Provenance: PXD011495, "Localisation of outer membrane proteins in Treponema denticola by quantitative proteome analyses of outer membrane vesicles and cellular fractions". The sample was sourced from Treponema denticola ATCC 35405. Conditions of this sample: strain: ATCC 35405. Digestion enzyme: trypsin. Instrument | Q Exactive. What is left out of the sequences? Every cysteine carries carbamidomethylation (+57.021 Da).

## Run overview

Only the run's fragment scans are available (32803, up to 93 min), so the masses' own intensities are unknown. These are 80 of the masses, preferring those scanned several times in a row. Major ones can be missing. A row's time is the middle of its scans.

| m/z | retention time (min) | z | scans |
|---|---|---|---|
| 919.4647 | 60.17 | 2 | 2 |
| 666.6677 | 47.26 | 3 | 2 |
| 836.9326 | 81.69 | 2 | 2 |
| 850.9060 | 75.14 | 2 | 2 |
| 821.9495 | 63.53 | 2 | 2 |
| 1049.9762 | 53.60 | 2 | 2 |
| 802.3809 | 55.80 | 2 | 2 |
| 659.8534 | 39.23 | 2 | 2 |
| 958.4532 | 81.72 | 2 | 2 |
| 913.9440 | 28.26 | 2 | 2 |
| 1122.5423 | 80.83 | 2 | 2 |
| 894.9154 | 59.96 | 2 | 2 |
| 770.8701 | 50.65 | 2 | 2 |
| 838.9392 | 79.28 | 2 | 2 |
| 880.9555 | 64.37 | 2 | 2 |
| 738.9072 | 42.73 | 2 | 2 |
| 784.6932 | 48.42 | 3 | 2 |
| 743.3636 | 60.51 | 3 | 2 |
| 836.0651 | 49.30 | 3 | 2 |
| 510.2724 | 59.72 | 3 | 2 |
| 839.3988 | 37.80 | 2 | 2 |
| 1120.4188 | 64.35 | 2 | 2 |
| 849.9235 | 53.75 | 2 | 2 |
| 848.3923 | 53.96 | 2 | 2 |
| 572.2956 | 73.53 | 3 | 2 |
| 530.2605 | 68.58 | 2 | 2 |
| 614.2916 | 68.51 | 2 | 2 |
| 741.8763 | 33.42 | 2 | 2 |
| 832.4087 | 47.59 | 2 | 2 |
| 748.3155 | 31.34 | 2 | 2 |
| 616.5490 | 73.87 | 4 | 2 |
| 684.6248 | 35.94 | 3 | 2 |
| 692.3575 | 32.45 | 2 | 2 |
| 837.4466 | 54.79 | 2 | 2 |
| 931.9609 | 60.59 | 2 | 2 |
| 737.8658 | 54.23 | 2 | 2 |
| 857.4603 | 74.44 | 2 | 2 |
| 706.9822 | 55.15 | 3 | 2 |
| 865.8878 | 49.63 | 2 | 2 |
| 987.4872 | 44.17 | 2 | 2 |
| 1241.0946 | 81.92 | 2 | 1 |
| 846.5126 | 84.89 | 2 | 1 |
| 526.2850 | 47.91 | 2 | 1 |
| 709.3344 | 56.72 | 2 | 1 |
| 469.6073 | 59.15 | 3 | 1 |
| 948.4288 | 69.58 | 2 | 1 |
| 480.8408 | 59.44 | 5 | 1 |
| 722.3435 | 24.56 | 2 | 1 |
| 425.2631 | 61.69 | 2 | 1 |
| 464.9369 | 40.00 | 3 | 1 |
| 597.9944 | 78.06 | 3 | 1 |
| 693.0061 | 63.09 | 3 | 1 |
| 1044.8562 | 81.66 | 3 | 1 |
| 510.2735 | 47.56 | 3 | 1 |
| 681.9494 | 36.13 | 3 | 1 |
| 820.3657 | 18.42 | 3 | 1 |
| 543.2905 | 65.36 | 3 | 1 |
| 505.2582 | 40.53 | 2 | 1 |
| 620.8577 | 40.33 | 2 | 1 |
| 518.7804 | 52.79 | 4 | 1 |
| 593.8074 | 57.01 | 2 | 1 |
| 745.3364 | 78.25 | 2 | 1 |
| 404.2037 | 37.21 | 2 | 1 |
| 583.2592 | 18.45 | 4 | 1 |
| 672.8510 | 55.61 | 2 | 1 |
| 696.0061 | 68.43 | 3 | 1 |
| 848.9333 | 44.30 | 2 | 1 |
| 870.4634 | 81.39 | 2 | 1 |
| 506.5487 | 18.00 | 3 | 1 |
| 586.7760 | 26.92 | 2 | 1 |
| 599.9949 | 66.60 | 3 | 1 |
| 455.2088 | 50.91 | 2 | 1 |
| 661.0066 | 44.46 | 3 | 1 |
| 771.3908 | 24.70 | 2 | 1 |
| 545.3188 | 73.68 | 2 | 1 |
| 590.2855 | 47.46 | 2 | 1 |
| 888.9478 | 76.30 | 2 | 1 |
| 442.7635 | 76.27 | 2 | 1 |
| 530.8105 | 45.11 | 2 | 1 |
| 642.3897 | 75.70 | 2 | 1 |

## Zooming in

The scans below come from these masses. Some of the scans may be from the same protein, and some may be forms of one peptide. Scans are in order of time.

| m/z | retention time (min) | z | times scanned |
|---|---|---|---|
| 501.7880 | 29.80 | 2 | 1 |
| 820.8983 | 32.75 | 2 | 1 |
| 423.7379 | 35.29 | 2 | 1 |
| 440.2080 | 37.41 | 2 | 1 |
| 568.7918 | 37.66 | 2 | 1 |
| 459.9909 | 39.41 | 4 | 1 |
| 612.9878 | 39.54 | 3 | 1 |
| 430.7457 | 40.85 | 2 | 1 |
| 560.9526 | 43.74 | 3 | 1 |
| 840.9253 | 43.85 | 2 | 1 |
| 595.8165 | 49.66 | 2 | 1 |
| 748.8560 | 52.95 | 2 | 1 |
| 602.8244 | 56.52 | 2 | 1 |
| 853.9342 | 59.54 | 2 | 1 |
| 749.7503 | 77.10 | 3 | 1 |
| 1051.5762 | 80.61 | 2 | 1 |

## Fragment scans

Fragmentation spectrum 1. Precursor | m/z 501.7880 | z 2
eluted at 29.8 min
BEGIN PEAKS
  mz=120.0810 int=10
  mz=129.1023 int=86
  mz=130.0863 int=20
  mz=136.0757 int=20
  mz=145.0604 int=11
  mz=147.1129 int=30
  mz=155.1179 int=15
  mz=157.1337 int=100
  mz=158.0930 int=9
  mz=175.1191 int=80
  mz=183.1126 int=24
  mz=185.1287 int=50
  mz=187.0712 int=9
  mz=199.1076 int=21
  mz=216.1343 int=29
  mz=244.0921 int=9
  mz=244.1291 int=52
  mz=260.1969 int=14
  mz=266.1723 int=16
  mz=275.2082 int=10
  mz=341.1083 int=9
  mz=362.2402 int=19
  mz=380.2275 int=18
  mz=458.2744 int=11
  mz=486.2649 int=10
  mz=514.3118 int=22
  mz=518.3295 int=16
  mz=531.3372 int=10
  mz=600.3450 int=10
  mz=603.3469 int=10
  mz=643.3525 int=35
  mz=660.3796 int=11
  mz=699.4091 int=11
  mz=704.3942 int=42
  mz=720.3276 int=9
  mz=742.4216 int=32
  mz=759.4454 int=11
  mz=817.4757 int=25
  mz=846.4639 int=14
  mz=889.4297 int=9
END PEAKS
Proposed peptide: SGVVESLRR
Estimated confidence: strong, 95%
Next best: n/a
Source protein: LysM domain protein (TDE_0018, Q73RR7)
Peak labels: y1 at 175.1191 | b3 at 244.1291 | y5-NH3 at 643.3525 | y6-NH3 at 742.4216 | a3 at 216.1343 | y4-NH3 at 514.3118 | y6²⁺ at 380.2275 | y4²⁺ at 266.1723 | y6 at 759.4454 | y8²⁺ at 458.2744 | y5 at 660.3796 | b2 at 145.0604 | int(ESLR) at 486.2649 | y4 at 531.3372 | y1-NH3 at 158.0930

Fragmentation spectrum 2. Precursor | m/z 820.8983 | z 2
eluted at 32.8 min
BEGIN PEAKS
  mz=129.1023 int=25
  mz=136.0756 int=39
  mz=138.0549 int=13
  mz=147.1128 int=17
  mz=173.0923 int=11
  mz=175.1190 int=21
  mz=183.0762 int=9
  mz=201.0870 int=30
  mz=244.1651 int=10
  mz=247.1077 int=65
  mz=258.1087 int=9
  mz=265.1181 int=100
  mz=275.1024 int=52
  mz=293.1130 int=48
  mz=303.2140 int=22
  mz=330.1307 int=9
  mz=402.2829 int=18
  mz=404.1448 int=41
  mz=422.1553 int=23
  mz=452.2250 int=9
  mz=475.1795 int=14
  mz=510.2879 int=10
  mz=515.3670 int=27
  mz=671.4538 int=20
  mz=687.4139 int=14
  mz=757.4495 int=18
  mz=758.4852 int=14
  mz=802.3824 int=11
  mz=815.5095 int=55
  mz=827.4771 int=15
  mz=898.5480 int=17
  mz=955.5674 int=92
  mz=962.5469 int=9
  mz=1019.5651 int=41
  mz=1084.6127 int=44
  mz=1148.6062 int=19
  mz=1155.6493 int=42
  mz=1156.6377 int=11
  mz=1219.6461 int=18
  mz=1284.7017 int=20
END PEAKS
Proposed peptide: EYEAEGM[Oxidation]GSGVIVRK
Estimated confidence: very strong, 99%
Next best: n/a
Source protein: Trypsin domain/PDZ domain protein (TDE_2300, Q73KB9)
Peak labels: a2 at 265.1181 | y10-CH4SO at 955.5674 | y8 at 815.5095 | b2-H2O at 275.1024 | b2 at 293.1130 | y11-CH4SO at 1084.6127 | y12-CH4SO at 1155.6493 | y10 at 1019.5651 | b3-H2O at 404.1448 | Y immonium at 136.0756 | int(EA) at 201.0870 | y4 at 515.3670 | y1-H2O at 129.1023 | b3 at 422.1553 | y2 at 303.2140 | y6 at 671.4538 | y11 at 1148.6062 | y12 at 1219.6461 | y3 at 402.2829 | y1 at 147.1128 | y9-CH4SO at 898.5480 | b4-H2O at 475.1795 | y7 at 758.4852 | int(EA-CO) at 173.0923 | y10²⁺ at 510.2879 | int(EA-H2O) at 183.0762 | int(AEG) at 258.1087 | int(EAE) at 330.1307 | y9 at 962.5469

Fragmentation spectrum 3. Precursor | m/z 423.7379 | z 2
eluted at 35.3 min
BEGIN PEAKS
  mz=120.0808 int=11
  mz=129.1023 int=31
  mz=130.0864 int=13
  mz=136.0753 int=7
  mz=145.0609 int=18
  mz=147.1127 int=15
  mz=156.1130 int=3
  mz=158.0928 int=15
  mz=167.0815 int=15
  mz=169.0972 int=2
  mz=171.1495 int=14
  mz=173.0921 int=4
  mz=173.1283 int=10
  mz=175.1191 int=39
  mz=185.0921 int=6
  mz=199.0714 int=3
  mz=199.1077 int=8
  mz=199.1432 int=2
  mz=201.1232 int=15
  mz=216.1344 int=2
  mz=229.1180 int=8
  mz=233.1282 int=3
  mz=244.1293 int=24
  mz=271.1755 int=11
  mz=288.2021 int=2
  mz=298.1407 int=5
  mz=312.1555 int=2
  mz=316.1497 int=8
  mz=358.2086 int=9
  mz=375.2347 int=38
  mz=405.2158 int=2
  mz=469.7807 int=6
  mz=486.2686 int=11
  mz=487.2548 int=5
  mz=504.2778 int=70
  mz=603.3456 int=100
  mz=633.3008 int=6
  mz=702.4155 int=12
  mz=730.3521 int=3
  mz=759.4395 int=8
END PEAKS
Compared with scan 1, this peptide measures about 156.10 Da lighter. Shared peaks include that scan's b2, b3 and y1. Shifted by that mass: that scan's y4 to 375.2347 (y3 here), y5 to 504.2778 (y4 here), y6 to 603.3456 (y5 here).
Proposed peptide: SGVVESLR
Estimated confidence: very strong, 99%
Next best: n/a
Source protein: LysM domain protein (TDE_0018, Q73RR7)
Peak labels: y5 at 603.3456 | y4 at 504.2778 | y1 at 175.1191 | y3 at 375.2347 | b3 at 244.1293 | b2 at 145.0609 | int(SL) at 201.1232 | y1-NH3 at 158.0928 | int(VV-CO) at 171.1495 | y6 at 702.4155 | y4-H2O at 486.2686 | y2-NH3 at 271.1755 | int(SL-CO) at 173.1283 | y3-NH3 at 358.2086 | y7 at 759.4395 | int(VES) at 316.1497 | int(VE) at 229.1180 | y4-NH3 at 487.2548 | int(VES-H2O) at 298.1407 | a3 at 216.1344 | y2 at 288.2021 | int(VV) at 199.1432

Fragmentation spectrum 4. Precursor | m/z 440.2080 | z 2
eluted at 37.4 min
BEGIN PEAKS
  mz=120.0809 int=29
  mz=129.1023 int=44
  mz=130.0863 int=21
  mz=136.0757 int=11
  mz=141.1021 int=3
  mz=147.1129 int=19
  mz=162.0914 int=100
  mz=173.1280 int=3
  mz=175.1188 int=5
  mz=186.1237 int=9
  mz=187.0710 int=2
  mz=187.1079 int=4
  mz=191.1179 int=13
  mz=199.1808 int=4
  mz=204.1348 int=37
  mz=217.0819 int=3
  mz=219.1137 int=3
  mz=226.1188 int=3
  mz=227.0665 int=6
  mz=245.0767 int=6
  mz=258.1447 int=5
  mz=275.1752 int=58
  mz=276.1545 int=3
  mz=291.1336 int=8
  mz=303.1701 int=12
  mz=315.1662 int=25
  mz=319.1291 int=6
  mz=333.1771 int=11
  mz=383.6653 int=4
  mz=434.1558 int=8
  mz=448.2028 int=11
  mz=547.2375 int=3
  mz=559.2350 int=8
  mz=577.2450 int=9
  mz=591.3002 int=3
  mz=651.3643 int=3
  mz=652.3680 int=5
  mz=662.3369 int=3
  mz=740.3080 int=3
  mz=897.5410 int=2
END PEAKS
Proposed peptide: [Delta:H(2)C(2)]-IYEDEGK
Estimated confidence: strong, 90%
Next best: n/a
Source protein: LysM domain protein (TDE_0018, Q73RR7)
Peak labels: a2 at 275.1752 | y1-H2O at 129.1023 | y2 at 204.1348 | y3-H2O at 315.1662 | y1-NH3 at 130.0863 | y1 at 147.1129 | b2 at 303.1701 | y3 at 333.1771 | Y immonium at 136.0757 | y4 at 448.2028 | y5 at 577.2450 | y2-H2O at 186.1237 | y5-H2O at 559.2350 | int(ED) at 245.0767 | int(ED-H2O) at 227.0665 | y2-NH3 at 187.1079 | y6 at 740.3080 | b4 at 547.2375 | int(ED-CO) at 217.0819 | int(EG) at 187.0710

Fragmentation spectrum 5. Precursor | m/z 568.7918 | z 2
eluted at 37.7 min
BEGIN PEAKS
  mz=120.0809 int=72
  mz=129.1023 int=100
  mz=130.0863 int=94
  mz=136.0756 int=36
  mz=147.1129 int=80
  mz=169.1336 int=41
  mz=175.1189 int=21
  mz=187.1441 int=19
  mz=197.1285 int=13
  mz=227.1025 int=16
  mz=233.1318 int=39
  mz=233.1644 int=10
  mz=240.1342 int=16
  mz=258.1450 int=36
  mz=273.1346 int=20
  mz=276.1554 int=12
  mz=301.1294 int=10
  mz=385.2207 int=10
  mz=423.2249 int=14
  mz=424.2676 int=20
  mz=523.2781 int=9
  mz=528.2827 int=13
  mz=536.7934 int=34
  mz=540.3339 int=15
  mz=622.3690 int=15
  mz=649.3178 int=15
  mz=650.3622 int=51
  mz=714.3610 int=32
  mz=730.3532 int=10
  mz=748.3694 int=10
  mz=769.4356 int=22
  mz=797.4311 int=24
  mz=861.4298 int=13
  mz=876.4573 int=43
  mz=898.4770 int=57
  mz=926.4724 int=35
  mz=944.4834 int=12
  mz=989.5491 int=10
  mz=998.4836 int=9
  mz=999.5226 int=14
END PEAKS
Proposed peptide: M[Oxidation]LARPEFEK
Estimated confidence: very strong, 99%
Next best: n/a
Source protein: LysM domain protein (TDE_0018, Q73RR7)
Peak labels: y1-H2O at 129.1023 | y1-NH3 at 130.0863 | y1 at 147.1129 | F immonium at 120.0809 | b6-CH4SO at 650.3622 | y7 at 876.4573 | a2 at 233.1318 | y2-H2O at 258.1450 | b8-CH4SO at 926.4724 | p-CH4SO²⁺ at 536.7934 | b6 at 714.3610 | b7-CH4SO at 797.4311 | b4-CH4SO at 424.2676 | int(PE) at 227.1025 | y5 at 649.3178 | y3 at 423.2249 | b2-CH4SO at 197.1285 | b7 at 861.4298 | y2 at 276.1554 | y8 at 989.5491

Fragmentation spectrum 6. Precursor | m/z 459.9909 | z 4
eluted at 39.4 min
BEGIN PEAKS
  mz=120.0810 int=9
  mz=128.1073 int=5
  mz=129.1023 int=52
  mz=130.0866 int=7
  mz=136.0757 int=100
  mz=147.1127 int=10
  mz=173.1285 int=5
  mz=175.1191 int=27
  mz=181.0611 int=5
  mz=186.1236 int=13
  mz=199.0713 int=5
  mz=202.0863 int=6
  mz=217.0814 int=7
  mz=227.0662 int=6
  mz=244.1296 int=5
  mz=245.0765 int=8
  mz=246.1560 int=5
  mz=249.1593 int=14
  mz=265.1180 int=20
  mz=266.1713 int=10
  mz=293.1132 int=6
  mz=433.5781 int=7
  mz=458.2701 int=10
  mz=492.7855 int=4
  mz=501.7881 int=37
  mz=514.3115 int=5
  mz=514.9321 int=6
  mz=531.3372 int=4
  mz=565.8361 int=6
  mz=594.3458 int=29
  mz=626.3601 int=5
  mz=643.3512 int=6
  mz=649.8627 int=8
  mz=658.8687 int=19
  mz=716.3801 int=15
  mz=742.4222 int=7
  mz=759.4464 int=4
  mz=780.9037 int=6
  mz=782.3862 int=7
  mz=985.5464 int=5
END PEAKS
Compared with scan 1, the neutral mass is about 834.37 Da heavier. Recurring here: scan 1's y1, y4, y4²⁺, y6 and y8²⁺.
Proposed peptide: IYEDEGKSGVVESLRR
Estimated confidence: very strong, 99%
Next best: n/a
Source protein: LysM domain protein (TDE_0018, Q73RR7)
Peak labels: Y immonium at 136.0757 | y9²⁺ at 501.7881 | y11²⁺ at 594.3458 | y1 at 175.1191 | int(YE-CO) at 265.1180 | y12²⁺ at 658.8687 | y13²⁺ at 716.3801 | a2 at 249.1593 | int(GK) at 186.1236 | y8²⁺ at 458.2701 | y4²⁺ at 266.1713 | y12-H2O²⁺ at 649.8627 | int(ED) at 245.0765 | y6-NH3 at 742.4222 | int(ES) at 217.0814 | int(YE) at 293.1132 | y10²⁺ at 565.8361 | y5-NH3 at 643.3512 | int(ED-H2O) at 227.0662 | y14²⁺ at 780.9037 | y9-NH3 at 985.5464 | int(ES-H2O) at 199.0713 | y4-NH3 at 514.3115 | int(SGV) at 244.1296 | y6 at 759.4464 | y4 at 531.3372 | y9-H2O²⁺ at 492.7855

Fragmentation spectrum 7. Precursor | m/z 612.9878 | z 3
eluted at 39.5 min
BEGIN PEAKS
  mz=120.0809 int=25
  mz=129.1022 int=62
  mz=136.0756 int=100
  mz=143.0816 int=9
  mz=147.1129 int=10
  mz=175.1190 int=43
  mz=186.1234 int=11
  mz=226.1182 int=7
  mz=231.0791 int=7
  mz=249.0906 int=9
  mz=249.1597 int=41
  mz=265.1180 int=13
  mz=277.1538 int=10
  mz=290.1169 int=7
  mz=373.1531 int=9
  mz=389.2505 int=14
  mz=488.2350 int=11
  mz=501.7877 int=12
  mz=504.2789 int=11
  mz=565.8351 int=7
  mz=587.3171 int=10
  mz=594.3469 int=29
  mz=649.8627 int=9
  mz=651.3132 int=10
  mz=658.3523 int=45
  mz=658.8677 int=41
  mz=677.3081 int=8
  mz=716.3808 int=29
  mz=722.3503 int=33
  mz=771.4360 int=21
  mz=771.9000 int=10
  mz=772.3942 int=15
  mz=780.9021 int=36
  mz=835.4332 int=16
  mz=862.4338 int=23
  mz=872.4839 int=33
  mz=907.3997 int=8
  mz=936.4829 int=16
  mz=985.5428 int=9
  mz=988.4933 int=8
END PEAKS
Same neutral mass as scan 6, at another charge and at about the same time. Recurring here: that scan's y1, y9²⁺, y10²⁺, y11²⁺, y12²⁺, y13²⁺ and y14²⁺.
Proposed peptide: IYEDEGKSGVVESLRR
Estimated confidence: very strong, 99%
Next best: n/a
Source protein: LysM domain protein (TDE_0018, Q73RR7)
Peak labels: Y immonium at 136.0756 | y1 at 175.1190 | a2 at 249.1597 | y12²⁺ at 658.8677 | y14²⁺ at 780.9021 | y13²⁺ at 716.3808 | y11²⁺ at 594.3469 | y15²⁺ at 862.4338 | y14-NH3²⁺ at 772.3942 | y9²⁺ at 501.7877 | int(GK) at 186.1234 | y14-H2O²⁺ at 771.9000 | b2 at 277.1538 | y12-H2O²⁺ at 649.8627 | y9-NH3 at 985.5428 | y10²⁺ at 565.8351

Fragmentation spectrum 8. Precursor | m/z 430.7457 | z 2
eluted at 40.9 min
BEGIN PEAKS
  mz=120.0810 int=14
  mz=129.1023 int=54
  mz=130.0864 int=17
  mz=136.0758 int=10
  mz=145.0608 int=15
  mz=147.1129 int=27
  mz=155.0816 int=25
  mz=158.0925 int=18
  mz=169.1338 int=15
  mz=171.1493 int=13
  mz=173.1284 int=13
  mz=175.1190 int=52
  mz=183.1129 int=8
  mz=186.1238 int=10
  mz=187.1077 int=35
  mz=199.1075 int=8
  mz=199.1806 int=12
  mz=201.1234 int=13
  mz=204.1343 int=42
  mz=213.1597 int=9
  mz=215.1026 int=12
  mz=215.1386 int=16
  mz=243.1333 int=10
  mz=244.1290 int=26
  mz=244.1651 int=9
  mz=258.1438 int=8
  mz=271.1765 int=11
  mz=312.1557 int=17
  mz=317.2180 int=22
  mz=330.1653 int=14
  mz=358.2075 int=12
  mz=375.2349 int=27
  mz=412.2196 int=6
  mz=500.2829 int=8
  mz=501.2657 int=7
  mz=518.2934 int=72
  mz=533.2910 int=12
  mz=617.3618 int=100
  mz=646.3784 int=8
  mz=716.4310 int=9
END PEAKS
Compared with scan 3, the neutral mass is about 14.02 Da heavier. Shared peaks include that scan's b2, b3, y1 and y3. Shifted by that mass: that scan's y4 to 518.2934, y5 to 617.3618, y6 to 716.4310.
Proposed peptide: SGVVE[Methyl]SLR
Estimated confidence: strong, 90%
Next best: n/a
Source protein: LysM domain protein (TDE_0018, Q73RR7)
Peak labels: y5 at 617.3618 | y4 at 518.2934 | y1 at 175.1190 | y3 at 375.2349 | b3 at 244.1290 | y1-NH3 at 158.0925 | int(VE[Methyl]S-H2O) at 312.1557 | int(VE[Methyl]-CO) at 215.1386 | b2 at 145.0608 | int(VE[Methyl]S) at 330.1653 | int(SL) at 201.1234 | int(SL-CO) at 173.1284 | y3-NH3 at 358.2075 | y2-NH3 at 271.1765 | int(VE[Methyl]) at 243.1333 | y6 at 716.4310 | int(SL-H2O) at 183.1129 | y4-H2O at 500.2829 | y4-NH3 at 501.2657

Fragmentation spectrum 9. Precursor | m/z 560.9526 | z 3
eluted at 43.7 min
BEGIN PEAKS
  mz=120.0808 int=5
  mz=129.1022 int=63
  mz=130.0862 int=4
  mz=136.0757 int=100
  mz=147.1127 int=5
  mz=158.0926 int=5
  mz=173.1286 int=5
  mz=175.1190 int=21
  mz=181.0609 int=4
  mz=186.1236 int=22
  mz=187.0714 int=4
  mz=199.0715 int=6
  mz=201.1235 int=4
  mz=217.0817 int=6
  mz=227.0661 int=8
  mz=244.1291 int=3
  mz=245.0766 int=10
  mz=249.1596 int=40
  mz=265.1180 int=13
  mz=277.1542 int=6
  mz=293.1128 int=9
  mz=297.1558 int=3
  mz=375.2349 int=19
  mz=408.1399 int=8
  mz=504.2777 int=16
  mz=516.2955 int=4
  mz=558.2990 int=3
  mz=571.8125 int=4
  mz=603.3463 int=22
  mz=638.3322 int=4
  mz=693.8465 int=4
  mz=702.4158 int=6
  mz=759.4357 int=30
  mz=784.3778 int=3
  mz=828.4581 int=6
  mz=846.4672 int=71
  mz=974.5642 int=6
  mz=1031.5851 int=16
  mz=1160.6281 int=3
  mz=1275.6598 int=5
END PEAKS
Relative to scan 6, this peptide measures about 156.10 Da lighter. Shared peaks include that scan's y1. Moved by the same mass, divided by the ion's charge: scan 6's y4 to 375.2349 (y3 here), y6 to 603.3463 (y5 here), y11²⁺ to 516.2955 (y10²⁺ here), y13²⁺ to 638.3322 (y12²⁺ here).
Proposed peptide: IYEDEGKSGVVESLR
Estimated confidence: very strong, 99%
Next best: n/a
Source protein: LysM domain protein (TDE_0018, Q73RR7)
Peak labels: Y immonium at 136.0757 | y8 at 846.4672 | a2 at 249.1596 | y7 at 759.4357 | y5 at 603.3463 | int(GK) at 186.1236 | y1 at 175.1190 | y3 at 375.2349 | y4 at 504.2777 | y10 at 1031.5851 | int(YE-CO) at 265.1180 | int(ED) at 245.0766 | int(YE) at 293.1128 | int(YED) at 408.1399 | int(ED-H2O) at 227.0661 | b2 at 277.1542 | y9 at 974.5642 | y6 at 702.4158 | y8-H2O at 828.4581 | int(ES) at 217.0817 | int(ES-H2O) at 199.0715 | y1-NH3 at 158.0926 | int(SL-CO) at 173.1286 | y12 at 1275.6598 | y11-H2O²⁺ at 571.8125 | y12²⁺ at 638.3322 | y10²⁺ at 516.2955 | int(SL) at 201.1235 | y13-H2O²⁺ at 693.8465 | int(EG) at 187.0714 | y11 at 1160.6281 | y14²⁺ at 784.3778 | y4-NH3²⁺ at 244.1291

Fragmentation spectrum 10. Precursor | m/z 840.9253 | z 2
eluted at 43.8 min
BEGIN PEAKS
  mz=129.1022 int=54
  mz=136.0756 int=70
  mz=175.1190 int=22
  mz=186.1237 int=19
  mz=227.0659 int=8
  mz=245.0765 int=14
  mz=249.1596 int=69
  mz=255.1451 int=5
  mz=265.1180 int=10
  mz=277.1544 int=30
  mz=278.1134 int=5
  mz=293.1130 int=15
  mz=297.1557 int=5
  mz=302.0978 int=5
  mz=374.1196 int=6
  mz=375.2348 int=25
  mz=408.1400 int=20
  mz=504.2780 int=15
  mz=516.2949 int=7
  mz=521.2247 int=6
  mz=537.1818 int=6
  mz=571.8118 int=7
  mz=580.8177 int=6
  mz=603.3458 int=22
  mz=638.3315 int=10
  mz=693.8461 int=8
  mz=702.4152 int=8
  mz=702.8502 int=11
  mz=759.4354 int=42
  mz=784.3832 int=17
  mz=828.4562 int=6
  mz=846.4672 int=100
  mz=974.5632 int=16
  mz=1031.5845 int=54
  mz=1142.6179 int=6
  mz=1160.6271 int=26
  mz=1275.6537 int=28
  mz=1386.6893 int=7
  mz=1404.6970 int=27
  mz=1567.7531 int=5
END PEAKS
The same neutral mass as scan 9, at another charge and at about the same time. Shared peaks include scan 9's y8, y9, y10, y10²⁺, y11, y12, y12²⁺ and y14²⁺.
Proposed peptide: IYEDEGKSGVVESLR
Estimated confidence: very strong, 99%
Next best: n/a
Source protein: LysM domain protein (TDE_0018, Q73RR7)
Peak labels: y8 at 846.4672 | Y immonium at 136.0756 | a2 at 249.1596 | y10 at 1031.5845 | y7 at 759.4354 | b2 at 277.1544 | y12 at 1275.6537 | y13 at 1404.6970 | y11 at 1160.6271 | y3 at 375.2348 | y1 at 175.1190 | y5 at 603.3458 | int(YED) at 408.1400 | int(GK) at 186.1237 | y14²⁺ at 784.3832 | y9 at 974.5632 | int(YE) at 293.1130 | y4 at 504.2780 | int(ED) at 245.0765 | y13²⁺ at 702.8502 | int(YE-CO) at 265.1180 | y12²⁺ at 638.3315 | y13-H2O²⁺ at 693.8461 | y6 at 702.4152 | int(ED-H2O) at 227.0659 | y10²⁺ at 516.2949 | y11-H2O²⁺ at 571.8118 | y13-H2O at 1386.6893 | y8-H2O at 828.4562 | b4 at 521.2247 | y11-H2O at 1142.6179 | int(EDE) at 374.1196 | int(YEDE) at 537.1818 | y11²⁺ at 580.8177 | y14 at 1567.7531 | int(DEG) at 302.0978

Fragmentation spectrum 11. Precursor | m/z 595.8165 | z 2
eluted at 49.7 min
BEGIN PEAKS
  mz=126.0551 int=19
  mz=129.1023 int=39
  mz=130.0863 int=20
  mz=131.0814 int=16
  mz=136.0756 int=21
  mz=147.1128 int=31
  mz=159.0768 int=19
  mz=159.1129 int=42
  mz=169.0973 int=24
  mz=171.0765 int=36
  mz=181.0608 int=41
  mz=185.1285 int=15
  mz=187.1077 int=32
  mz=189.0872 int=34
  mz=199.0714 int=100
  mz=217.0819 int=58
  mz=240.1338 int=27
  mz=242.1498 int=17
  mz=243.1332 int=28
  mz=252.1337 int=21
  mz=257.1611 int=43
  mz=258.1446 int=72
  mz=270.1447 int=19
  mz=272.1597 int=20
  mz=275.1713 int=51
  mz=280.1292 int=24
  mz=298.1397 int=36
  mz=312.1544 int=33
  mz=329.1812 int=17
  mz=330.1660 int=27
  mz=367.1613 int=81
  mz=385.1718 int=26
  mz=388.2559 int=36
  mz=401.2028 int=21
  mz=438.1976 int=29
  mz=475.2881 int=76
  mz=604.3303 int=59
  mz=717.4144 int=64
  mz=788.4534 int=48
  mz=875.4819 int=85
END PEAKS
Proposed peptide: ESVSALESLQK
Estimated confidence: very strong, 99%
Next best: n/a
Source protein: Trypsin domain/PDZ domain protein (TDE_2300, Q73KB9)
Peak labels: b2-H2O at 199.0714 | y8 at 875.4819 | y4 at 475.2881 | y2-NH3 at 258.1446 | y6 at 717.4144 | y5 at 604.3303 | b2 at 217.0819 | y2 at 275.1713 | y7 at 788.4534 | y2-H2O at 257.1611 | int(SV-CO) at 159.1129 | y1-H2O at 129.1023 | b3-H2O at 298.1397 | y3 at 388.2559 | a2 at 189.0872 | int(LES-H2O) at 312.1544 | int(SV) at 187.1077 | y1 at 147.1128 | int(LE) at 243.1332 | int(LES) at 330.1660 | b4-H2O at 385.1718 | int(SV-H2O) at 169.0973 | int(SALE) at 401.2028 | int(SAL) at 272.1597 | y1-NH3 at 130.0863 | int(SA) at 159.0768 | int(SLQ) at 329.1812 | int(LQ) at 242.1498 | int(SA-CO) at 131.0814 | int(AL) at 185.1285

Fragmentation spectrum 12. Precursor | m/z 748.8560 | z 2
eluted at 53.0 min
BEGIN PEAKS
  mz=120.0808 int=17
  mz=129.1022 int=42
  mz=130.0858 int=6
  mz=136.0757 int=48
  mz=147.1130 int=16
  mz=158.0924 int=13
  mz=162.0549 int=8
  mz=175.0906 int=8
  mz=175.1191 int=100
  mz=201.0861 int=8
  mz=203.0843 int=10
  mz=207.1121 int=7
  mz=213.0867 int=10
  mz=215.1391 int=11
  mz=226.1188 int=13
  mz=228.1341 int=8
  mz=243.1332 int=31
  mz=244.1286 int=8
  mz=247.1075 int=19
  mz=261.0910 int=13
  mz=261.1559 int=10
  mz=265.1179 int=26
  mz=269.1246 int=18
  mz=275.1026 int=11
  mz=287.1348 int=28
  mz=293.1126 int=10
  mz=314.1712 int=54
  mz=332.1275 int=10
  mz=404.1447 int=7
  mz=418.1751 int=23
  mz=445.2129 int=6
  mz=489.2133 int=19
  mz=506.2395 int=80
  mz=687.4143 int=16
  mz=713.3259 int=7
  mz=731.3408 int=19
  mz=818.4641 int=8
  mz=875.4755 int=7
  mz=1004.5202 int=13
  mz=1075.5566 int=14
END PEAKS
Compared with scan 2, this peptide measures about 144.08 Da lighter. The peaks in common include that scan's b2. Moved by the same mass: that scan's y10 to 875.4755 (y9 here), y11 to 1004.5202 (y10 here), y12 to 1075.5566 (y11 here).
Proposed peptide: EYEAEGMGSGVIVR
Estimated confidence: very strong, 99%
Next best: n/a
Source protein: Trypsin domain/PDZ domain protein (TDE_2300, Q73KB9)
Peak labels: y1 at 175.1191 | Y immonium at 136.0757 | a2 at 265.1179 | y7 at 687.4143 | y11 at 1075.5566 | y1-NH3 at 158.0924 | y10 at 1004.5202 | int(SGV-H2O) at 226.1188 | b2-H2O at 275.1026 | b2 at 293.1126 | int(SGV) at 244.1286 | y9 at 875.4755 | b3-H2O at 404.1447

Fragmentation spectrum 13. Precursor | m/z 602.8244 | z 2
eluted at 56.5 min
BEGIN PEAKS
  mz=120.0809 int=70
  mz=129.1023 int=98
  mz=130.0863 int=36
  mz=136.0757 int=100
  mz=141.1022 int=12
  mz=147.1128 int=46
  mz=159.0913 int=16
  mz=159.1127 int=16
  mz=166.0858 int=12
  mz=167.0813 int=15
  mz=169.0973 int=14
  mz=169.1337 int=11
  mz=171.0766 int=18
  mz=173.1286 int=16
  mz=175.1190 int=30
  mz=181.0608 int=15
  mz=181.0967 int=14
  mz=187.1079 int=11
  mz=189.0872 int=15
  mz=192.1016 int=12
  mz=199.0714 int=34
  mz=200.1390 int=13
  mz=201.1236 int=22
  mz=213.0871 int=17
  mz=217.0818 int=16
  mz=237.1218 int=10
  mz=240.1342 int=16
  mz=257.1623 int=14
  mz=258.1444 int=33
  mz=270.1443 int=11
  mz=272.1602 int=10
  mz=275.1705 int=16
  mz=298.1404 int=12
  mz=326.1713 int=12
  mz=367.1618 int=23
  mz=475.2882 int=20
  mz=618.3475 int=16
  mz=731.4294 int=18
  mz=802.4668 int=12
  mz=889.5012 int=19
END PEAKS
Relative to scan 11, this peptide measures about 14.02 Da heavier. Shared peaks include scan 11's b2, y1, y2 and y4. Moved by the same mass: that scan's y5 to 618.3475, y6 to 731.4294, y7 to 802.4668, y8 to 889.5012.
Proposed peptide: ESVSALE[Methyl]SLQK
Estimated confidence: strong, 90%
Next best: n/a
Source protein: Trypsin domain/PDZ domain protein (TDE_2300, Q73KB9)
Peak labels: y1-H2O at 129.1023 | y1 at 147.1128 | y1-NH3 at 130.0863 | b2-H2O at 199.0714 | y2-NH3 at 258.1444 | y4 at 475.2882 | y8 at 889.5012 | y6 at 731.4294 | y2 at 275.1705 | y5 at 618.3475 | b2 at 217.0818 | a2 at 189.0872 | y2-H2O at 257.1623 | y7 at 802.4668 | b3-H2O at 298.1404 | int(SAL) at 272.1602

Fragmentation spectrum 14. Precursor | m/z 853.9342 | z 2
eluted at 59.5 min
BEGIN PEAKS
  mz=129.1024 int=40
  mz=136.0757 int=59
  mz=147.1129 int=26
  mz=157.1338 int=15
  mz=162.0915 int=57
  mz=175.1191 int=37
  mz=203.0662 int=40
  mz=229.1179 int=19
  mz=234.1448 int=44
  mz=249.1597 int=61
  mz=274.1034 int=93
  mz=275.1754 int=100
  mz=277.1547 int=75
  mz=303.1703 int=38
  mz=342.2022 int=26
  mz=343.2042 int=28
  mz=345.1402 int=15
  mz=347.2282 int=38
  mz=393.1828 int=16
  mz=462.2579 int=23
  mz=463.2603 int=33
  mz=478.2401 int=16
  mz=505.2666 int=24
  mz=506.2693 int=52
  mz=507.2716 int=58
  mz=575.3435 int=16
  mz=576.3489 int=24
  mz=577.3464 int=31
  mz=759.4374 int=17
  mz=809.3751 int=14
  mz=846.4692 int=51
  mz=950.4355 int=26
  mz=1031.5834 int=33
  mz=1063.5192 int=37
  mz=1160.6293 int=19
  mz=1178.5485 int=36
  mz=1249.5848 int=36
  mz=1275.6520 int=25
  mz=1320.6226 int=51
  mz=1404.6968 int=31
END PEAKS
Compared with scan 10, this peptide measures about 26.02 Da heavier. The peaks in common include scan 10's y1, y7, y8, y10, y11, y12 and y13. Moved by the same mass: scan 10's b2 to 303.1703.
Proposed peptide: [Delta:H(2)C(2)]-IYEDEGKSGVVESLR
Estimated confidence: weak, 60%
Next best: n/a
Source protein: LysM domain protein (TDE_0018, Q73RR7), if the peptide is right
Peak labels: a2 at 275.1754 | Y immonium at 136.0757 | y8 at 846.4692 | b2 at 303.1703 | y1 at 175.1191 | y10 at 1031.5834 | y13 at 1404.6968 | y12 at 1275.6520 | y11 at 1160.6293 | y7 at 759.4374

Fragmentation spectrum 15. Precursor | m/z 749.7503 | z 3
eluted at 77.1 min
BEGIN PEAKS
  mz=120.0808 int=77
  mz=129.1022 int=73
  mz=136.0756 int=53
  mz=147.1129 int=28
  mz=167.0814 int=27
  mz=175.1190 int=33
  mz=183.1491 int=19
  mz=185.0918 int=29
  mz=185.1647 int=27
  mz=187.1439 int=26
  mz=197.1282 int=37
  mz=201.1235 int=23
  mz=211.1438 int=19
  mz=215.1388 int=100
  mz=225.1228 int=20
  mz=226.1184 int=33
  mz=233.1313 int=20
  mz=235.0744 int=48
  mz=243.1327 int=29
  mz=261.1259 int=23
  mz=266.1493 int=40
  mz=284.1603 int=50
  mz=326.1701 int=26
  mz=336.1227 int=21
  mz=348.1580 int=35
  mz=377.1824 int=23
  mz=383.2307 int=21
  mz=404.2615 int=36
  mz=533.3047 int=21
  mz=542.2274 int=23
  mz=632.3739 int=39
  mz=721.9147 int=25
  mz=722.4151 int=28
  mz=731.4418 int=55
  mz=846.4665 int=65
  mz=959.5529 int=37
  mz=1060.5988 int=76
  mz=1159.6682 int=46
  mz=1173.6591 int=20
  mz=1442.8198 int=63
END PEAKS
Proposed peptide: ELTSM[Oxidation]ILPSVVTLDVVETRK via the M+1 peak
Estimated confidence: very strong, 99%
Next best: n/a
Source protein: Trypsin domain/PDZ domain protein (TDE_2300, Q73KB9)
Peak labels: a2 at 215.1388 | y9 at 1060.5988 | y1-H2O at 129.1022 | y7 at 846.4665 | y13 at 1442.8198 | y6 at 731.4418 | int(PSV) at 284.1603 | int(SM[Oxidation]) at 235.0744 | y10 at 1159.6682 | int(PSV-H2O) at 266.1493 | y5 at 632.3739 | y8 at 959.5529 | y3 at 404.2615 | int(SM[Oxidation]I) at 348.1580 | b2 at 243.1327 | int(PS) at 185.0918 | y1 at 147.1129 | y13²⁺ M+1 at 722.4151 | int(PS-H2O) at 167.0814 | b3-H2O at 326.1701 | y13²⁺ at 721.9147 | int(M[Oxidation]I) at 261.1259 | int(VT) at 201.1235 | y4 at 533.3047 | int(TSM[Oxidation]) at 336.1227 | int(PSVV) at 383.2307 | b2-H2O at 225.1228 | int(M[Oxidation]I-CO) at 233.1313 | int(LP) at 211.1438 | int(LP-CO) at 183.1491

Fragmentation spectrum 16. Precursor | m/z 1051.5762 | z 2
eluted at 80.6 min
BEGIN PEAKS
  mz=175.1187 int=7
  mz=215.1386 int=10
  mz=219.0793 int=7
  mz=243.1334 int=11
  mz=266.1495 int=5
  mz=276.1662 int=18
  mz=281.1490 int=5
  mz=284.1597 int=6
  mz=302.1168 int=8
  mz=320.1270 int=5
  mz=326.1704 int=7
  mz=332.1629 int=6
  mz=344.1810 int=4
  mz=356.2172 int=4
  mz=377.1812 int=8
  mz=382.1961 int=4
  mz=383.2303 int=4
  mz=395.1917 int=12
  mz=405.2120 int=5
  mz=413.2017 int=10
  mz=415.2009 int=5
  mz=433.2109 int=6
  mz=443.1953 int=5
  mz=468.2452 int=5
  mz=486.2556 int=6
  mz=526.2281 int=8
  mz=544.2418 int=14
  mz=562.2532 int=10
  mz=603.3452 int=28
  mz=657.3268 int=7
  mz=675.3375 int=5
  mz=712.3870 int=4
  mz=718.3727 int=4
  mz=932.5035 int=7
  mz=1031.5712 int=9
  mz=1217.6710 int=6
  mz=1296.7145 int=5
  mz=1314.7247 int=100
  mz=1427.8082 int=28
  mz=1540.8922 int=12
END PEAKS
Proposed peptide: ELTSMILPSVVTLDVVETR
Estimated confidence: very strong, 99%
Next best: n/a
Source protein: Trypsin domain/PDZ domain protein (TDE_2300, Q73KB9)
Peak labels: y12 at 1314.7247 | y13 at 1427.8082 | y5 at 603.3452 | y2 at 276.1662 | b5-H2O at 544.2418 | y14 at 1540.8922 | b2 at 243.1334 | b4-H2O at 413.2017 | a2 at 215.1386 | b5 at 562.2532 | y9 at 1031.5712 | int(TSM-H2O) at 302.1168 | b3-H2O at 326.1704 | int(SM) at 219.0793 | y8 at 932.5035 | b6-H2O at 657.3268 | y1 at 175.1187 | int(PSV) at 284.1597 | int(SMI) at 332.1629 | int(LTSM) at 433.2109 | y11 at 1217.6710 | int(TSM) at 320.1270 | b6 at 675.3375 | y3 at 405.2120 | int(PSV-H2O) at 266.1495 | y12-H2O at 1296.7145 | y6 at 718.3727 | b3 at 344.1810 | int(PSVV) at 383.2303

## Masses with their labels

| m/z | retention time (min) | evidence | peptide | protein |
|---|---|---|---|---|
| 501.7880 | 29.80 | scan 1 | SGVVESLRR | LysM domain protein (Q73RR7) |
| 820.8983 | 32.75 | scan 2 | EYEAEGM[Oxidation]GSGVIVRK | Trypsin domain/PDZ domain protein (Q73KB9) |
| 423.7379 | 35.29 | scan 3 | SGVVESLR | LysM domain protein (Q73RR7) |
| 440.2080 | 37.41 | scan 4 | [Delta:H(2)C(2)]-IYEDEGK | LysM domain protein (Q73RR7) |
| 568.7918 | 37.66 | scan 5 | M[Oxidation]LARPEFEK | LysM domain protein (Q73RR7) |
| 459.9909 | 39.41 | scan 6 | IYEDEGKSGVVESLRR | LysM domain protein (Q73RR7) |
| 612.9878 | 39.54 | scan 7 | IYEDEGKSGVVESLRR | LysM domain protein (Q73RR7) |
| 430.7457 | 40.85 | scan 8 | SGVVE[Methyl]SLR | LysM domain protein (Q73RR7) |
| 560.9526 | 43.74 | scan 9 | IYEDEGKSGVVESLR | LysM domain protein (Q73RR7) |
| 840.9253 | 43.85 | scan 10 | IYEDEGKSGVVESLR | LysM domain protein (Q73RR7) |
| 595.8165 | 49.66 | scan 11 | ESVSALESLQK | Trypsin domain/PDZ domain protein (Q73KB9) |
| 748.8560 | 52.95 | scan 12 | EYEAEGMGSGVIVR | Trypsin domain/PDZ domain protein (Q73KB9) |
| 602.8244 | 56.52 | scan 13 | ESVSALE[Methyl]SLQK | Trypsin domain/PDZ domain protein (Q73KB9) |
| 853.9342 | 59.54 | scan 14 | [Delta:H(2)C(2)]-IYEDEGKSGVVESLR (uncertain) | LysM domain protein (Q73RR7), if the peptide is right |
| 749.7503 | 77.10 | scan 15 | ELTSM[Oxidation]ILPSVVTLDVVETRK via the M+1 peak | Trypsin domain/PDZ domain protein (Q73KB9) |
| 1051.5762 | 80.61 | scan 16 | ELTSMILPSVVTLDVVETR | Trypsin domain/PDZ domain protein (Q73KB9) |

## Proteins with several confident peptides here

- Scans 1, 3, 4, 5, 6, 7, 8, 9 and 10: 6 peptides of LysM domain protein (TDE_0018, Q73RR7). These scans cover residues 134-142 and 146-161 of its 166 residues. Scan 14 may belong here too.
- Scans 2, 11, 12, 13, 15 and 16: 5 peptides of Trypsin domain/PDZ domain protein (TDE_2300, Q73KB9). These scans cover residues 52-62, 66-85 and 112-126 of its 493 residues.